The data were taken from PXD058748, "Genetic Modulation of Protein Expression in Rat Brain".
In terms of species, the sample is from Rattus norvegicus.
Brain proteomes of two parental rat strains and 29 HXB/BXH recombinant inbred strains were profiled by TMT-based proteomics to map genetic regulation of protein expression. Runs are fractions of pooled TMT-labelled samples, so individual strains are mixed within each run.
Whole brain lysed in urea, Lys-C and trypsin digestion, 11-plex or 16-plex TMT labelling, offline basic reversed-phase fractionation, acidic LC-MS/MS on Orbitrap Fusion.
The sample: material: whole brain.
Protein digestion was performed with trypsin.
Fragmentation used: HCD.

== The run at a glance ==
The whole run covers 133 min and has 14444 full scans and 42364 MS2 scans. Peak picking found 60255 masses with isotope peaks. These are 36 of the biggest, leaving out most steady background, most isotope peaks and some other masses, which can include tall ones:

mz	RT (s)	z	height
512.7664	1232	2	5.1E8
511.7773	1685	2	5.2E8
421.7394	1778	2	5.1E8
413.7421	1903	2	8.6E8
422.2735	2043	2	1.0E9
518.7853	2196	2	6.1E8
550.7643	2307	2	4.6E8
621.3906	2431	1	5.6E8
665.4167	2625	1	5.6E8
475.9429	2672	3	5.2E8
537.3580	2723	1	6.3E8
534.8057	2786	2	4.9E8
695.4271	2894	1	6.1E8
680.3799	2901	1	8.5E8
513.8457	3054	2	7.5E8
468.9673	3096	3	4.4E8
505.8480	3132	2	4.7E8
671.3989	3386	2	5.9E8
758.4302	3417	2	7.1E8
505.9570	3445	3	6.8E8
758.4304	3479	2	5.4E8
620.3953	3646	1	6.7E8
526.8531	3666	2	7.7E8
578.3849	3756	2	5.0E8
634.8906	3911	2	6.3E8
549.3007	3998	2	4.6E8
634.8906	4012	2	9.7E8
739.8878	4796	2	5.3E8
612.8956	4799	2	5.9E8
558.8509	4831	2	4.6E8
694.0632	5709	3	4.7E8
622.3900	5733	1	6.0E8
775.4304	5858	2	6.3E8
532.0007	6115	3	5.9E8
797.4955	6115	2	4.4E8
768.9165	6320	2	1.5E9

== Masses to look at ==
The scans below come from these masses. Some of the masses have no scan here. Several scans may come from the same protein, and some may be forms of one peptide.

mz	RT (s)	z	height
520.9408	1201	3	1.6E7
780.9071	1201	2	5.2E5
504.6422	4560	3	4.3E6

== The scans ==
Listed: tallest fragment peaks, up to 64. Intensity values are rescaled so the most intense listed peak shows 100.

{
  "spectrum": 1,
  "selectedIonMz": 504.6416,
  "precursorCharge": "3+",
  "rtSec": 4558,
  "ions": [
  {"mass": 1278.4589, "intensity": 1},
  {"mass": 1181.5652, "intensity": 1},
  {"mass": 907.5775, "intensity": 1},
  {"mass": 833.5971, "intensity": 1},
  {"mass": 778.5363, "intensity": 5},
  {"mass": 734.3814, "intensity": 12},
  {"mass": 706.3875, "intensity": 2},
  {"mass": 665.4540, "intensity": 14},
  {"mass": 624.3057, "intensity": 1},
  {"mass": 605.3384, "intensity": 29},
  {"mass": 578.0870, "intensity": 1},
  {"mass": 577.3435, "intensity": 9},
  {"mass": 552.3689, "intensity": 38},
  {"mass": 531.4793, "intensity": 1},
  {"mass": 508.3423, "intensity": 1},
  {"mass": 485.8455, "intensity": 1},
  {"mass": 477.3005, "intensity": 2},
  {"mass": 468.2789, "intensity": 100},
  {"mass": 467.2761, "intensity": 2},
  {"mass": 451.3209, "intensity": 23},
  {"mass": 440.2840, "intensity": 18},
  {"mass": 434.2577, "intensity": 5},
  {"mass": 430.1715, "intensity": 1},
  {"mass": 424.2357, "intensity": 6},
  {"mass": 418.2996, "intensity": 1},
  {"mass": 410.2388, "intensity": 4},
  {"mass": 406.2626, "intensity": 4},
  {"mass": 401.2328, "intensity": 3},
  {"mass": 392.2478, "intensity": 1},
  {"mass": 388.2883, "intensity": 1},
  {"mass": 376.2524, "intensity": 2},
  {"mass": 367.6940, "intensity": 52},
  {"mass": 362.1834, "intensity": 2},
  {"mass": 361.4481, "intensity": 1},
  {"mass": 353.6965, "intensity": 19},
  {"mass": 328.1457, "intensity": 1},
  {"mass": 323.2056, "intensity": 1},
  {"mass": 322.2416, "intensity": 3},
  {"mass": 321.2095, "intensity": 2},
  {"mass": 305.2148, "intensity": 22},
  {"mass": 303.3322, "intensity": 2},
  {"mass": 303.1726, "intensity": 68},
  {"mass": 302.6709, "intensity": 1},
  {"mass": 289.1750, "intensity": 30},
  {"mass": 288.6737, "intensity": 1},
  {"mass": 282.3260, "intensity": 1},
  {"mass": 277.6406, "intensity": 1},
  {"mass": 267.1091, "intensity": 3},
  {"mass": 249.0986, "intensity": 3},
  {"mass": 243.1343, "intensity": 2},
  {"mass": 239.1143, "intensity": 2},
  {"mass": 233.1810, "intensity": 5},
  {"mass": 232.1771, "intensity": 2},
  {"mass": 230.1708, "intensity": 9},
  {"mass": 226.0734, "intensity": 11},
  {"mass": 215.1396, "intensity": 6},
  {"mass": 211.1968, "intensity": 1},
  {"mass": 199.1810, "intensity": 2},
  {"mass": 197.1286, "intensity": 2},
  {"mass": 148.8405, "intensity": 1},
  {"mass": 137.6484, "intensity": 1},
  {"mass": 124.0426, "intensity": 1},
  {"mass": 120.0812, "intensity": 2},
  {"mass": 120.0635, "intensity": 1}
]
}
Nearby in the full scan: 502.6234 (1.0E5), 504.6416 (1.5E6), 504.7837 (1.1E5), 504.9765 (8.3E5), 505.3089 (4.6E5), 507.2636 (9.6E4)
Peptide candidates:
1) [TMTpro]-YHELITK[TMTpro]	99%
Fragment ions: y1 +K[TMTpro] = 451.3209, y2 +T = 552.3689, y3 +I = 665.4540, y4 +L = 778.5363, y5 +E = 907.5775, b1 +[TMTpro]-Y = 468.2789, b2 +H = 605.3384, b2++ = 303.1726, b3 +E = 734.3814, b3++ = 367.6940, b4++ +L = 424.2357, a1 = 440.2840, a2 = 577.3435, a3 = 706.3875, internal IT-H2O = 197.1286, internal IT = 215.1396, internal HE-CO = 239.1143, internal EL = 243.1343, internal HE-H2O = 249.0986, internal HE = 267.1091, tag ion = 305.2148

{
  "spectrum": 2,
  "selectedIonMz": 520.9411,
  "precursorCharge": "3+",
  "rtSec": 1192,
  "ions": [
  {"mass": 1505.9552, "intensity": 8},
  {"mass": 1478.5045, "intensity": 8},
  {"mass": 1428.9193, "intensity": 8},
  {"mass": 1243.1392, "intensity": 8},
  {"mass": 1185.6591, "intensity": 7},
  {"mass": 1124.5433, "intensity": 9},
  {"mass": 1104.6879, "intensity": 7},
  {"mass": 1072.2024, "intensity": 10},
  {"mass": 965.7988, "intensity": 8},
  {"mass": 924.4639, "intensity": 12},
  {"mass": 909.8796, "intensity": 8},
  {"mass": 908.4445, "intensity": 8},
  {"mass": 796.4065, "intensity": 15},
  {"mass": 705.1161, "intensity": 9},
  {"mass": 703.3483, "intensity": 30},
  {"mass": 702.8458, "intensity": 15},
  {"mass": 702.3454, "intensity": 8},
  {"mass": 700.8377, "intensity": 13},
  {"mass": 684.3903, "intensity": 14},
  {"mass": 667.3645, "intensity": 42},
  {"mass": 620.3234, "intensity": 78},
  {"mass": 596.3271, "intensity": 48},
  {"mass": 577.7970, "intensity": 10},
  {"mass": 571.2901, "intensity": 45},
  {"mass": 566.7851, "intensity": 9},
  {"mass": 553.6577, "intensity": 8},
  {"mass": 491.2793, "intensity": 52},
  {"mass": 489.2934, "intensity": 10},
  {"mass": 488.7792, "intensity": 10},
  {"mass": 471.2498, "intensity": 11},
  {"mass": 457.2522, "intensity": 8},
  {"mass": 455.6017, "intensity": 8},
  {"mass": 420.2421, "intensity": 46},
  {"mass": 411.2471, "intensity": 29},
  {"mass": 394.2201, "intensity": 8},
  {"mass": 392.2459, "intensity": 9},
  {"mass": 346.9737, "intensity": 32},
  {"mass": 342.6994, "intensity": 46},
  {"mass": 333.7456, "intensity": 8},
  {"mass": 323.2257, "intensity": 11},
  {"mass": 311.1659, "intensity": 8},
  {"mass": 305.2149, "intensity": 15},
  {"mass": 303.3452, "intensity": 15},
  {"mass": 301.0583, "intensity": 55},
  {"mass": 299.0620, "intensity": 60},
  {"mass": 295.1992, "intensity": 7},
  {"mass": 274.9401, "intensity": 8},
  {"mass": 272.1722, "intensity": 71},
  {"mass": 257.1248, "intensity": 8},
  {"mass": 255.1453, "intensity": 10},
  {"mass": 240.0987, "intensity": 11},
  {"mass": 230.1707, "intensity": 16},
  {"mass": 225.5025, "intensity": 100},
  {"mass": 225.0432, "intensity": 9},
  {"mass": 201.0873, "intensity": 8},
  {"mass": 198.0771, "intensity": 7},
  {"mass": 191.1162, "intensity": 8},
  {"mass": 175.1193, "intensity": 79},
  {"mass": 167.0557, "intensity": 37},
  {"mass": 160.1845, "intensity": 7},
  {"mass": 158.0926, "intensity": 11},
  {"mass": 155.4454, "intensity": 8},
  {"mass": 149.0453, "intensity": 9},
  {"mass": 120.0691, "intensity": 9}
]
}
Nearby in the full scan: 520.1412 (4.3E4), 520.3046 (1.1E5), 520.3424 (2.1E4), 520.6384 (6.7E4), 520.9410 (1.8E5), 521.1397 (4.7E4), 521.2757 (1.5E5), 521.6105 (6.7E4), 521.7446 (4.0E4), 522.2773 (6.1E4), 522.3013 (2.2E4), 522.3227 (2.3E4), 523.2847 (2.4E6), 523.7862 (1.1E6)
Peptide candidates:
1) [TMTpro]-DAEQEAGQRPR	99%
Fragment ions: y1 +R = 175.1193, y2 +P = 272.1722, y6 = 684.3903, y6++ = 342.6994, y8++ +QE = 471.2498, y10++ +AE = 571.2901, b1 +[TMTpro]-D = 420.2421, b2 +A = 491.2793, b3 +E = 620.3234, y1-NH3 = 158.0926, y2-NH3 = 255.1453, y3-NH3 = 411.2471, y5-NH3 = 596.3271, y6-NH3 = 667.3645, y7-NH3 = 796.4065, y8-NH3 = 924.4639, y10-NH3 = 1124.5433, a1 = 392.2459, internal AE = 201.0873, internal AGQ = 257.1248, tag ion = 305.2149

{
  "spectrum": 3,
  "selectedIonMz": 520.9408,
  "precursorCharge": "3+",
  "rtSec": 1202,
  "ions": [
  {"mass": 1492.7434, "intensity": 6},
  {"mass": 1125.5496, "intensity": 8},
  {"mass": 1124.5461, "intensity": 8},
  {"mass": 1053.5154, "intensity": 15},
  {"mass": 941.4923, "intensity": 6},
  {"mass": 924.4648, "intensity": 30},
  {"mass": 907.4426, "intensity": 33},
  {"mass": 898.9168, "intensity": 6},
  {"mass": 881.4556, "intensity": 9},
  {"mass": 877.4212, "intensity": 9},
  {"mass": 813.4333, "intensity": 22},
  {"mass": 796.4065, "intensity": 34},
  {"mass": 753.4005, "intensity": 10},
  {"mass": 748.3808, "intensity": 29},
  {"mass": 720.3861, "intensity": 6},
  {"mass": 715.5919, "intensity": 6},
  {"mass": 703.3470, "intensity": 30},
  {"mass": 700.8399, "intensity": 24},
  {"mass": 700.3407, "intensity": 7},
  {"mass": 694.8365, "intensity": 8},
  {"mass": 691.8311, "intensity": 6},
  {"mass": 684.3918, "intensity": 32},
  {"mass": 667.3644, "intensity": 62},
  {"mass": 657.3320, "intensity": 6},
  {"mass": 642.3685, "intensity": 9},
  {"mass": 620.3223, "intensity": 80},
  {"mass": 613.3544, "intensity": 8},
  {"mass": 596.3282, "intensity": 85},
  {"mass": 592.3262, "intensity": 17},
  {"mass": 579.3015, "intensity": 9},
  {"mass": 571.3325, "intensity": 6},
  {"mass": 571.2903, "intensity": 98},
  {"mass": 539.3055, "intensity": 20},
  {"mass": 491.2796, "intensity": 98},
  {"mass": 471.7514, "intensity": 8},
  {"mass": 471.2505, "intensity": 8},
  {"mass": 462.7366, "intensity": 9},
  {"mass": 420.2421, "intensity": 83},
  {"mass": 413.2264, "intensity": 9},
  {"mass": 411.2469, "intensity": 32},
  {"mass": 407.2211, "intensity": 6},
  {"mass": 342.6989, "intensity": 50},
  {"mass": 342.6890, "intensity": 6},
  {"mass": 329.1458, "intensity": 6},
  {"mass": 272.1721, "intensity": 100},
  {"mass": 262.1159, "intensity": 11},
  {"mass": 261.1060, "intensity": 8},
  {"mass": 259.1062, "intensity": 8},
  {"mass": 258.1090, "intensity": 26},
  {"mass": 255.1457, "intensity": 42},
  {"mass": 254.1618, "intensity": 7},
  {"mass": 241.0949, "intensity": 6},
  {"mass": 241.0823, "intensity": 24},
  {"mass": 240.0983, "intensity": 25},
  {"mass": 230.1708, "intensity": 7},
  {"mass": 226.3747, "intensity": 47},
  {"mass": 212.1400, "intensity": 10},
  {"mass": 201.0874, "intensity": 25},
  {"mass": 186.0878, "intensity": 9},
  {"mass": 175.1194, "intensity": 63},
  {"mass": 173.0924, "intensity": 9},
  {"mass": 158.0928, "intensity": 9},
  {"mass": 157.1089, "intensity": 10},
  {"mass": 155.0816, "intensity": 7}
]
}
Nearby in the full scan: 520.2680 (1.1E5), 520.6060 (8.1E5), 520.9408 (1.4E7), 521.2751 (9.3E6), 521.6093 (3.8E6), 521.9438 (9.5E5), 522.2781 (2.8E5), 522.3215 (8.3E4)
The same precursor as scan 2 and at about the same time. The peaks in common include that scan's b2, b3, y1, y2, y6, y6++, y8++ and y10++.
Peptide candidates:
1) [TMTpro]-DAEQEAGQRPR	99%
Fragment ions: y1 +R = 175.1194, y2 +P = 272.1721, y5 +GQR = 613.3544, y6 +A = 684.3918, y6++ = 342.6989, y7 +E = 813.4333, y7++ = 407.2211, y8 +Q = 941.4923, y8++ = 471.2505, y10++ +AE = 571.2903, b1 +[TMTpro]-D = 420.2421, b2 +A = 491.2796, b3 +E = 620.3223, b4 +Q = 748.3808, b5 +E = 877.4212, y1-H2O = 157.1089, y1-NH3 = 158.0928, y2-H2O = 254.1618, y2-NH3 = 255.1457, y3-NH3 = 411.2469, y4-NH3 = 539.3055, y5-NH3 = 596.3282, y6-NH3 = 667.3644, y7-NH3 = 796.4065, y8-NH3 = 924.4648, y8-NH3++ = 462.7366, y9-NH3 = 1053.5154, y10-NH3 = 1124.5461, a3 = 592.3262, a4 = 720.3861, internal AE-CO = 173.0924, internal GQ = 186.0878, internal AE = 201.0874, internal EQ-H2O = 240.0983, internal EQ = 258.1090, internal AEQ = 329.1458, internal AGQR = 413.2264, y8++ iso1 = 471.7514, y10-NH3 iso1 = 1125.5496

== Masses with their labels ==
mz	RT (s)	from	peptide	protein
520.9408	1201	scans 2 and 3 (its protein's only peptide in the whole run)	[TMTpro]-DAEQEAGQRPR	Kndc1 (rests on one peptide)
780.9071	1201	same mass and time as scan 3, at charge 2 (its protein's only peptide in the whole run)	[TMTpro]-DAEQEAGQRPR	Kndc1 (rests on one peptide)
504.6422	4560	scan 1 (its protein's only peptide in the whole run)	[TMTpro]-YHELITK[TMTpro]	Tbcel (rests on one peptide)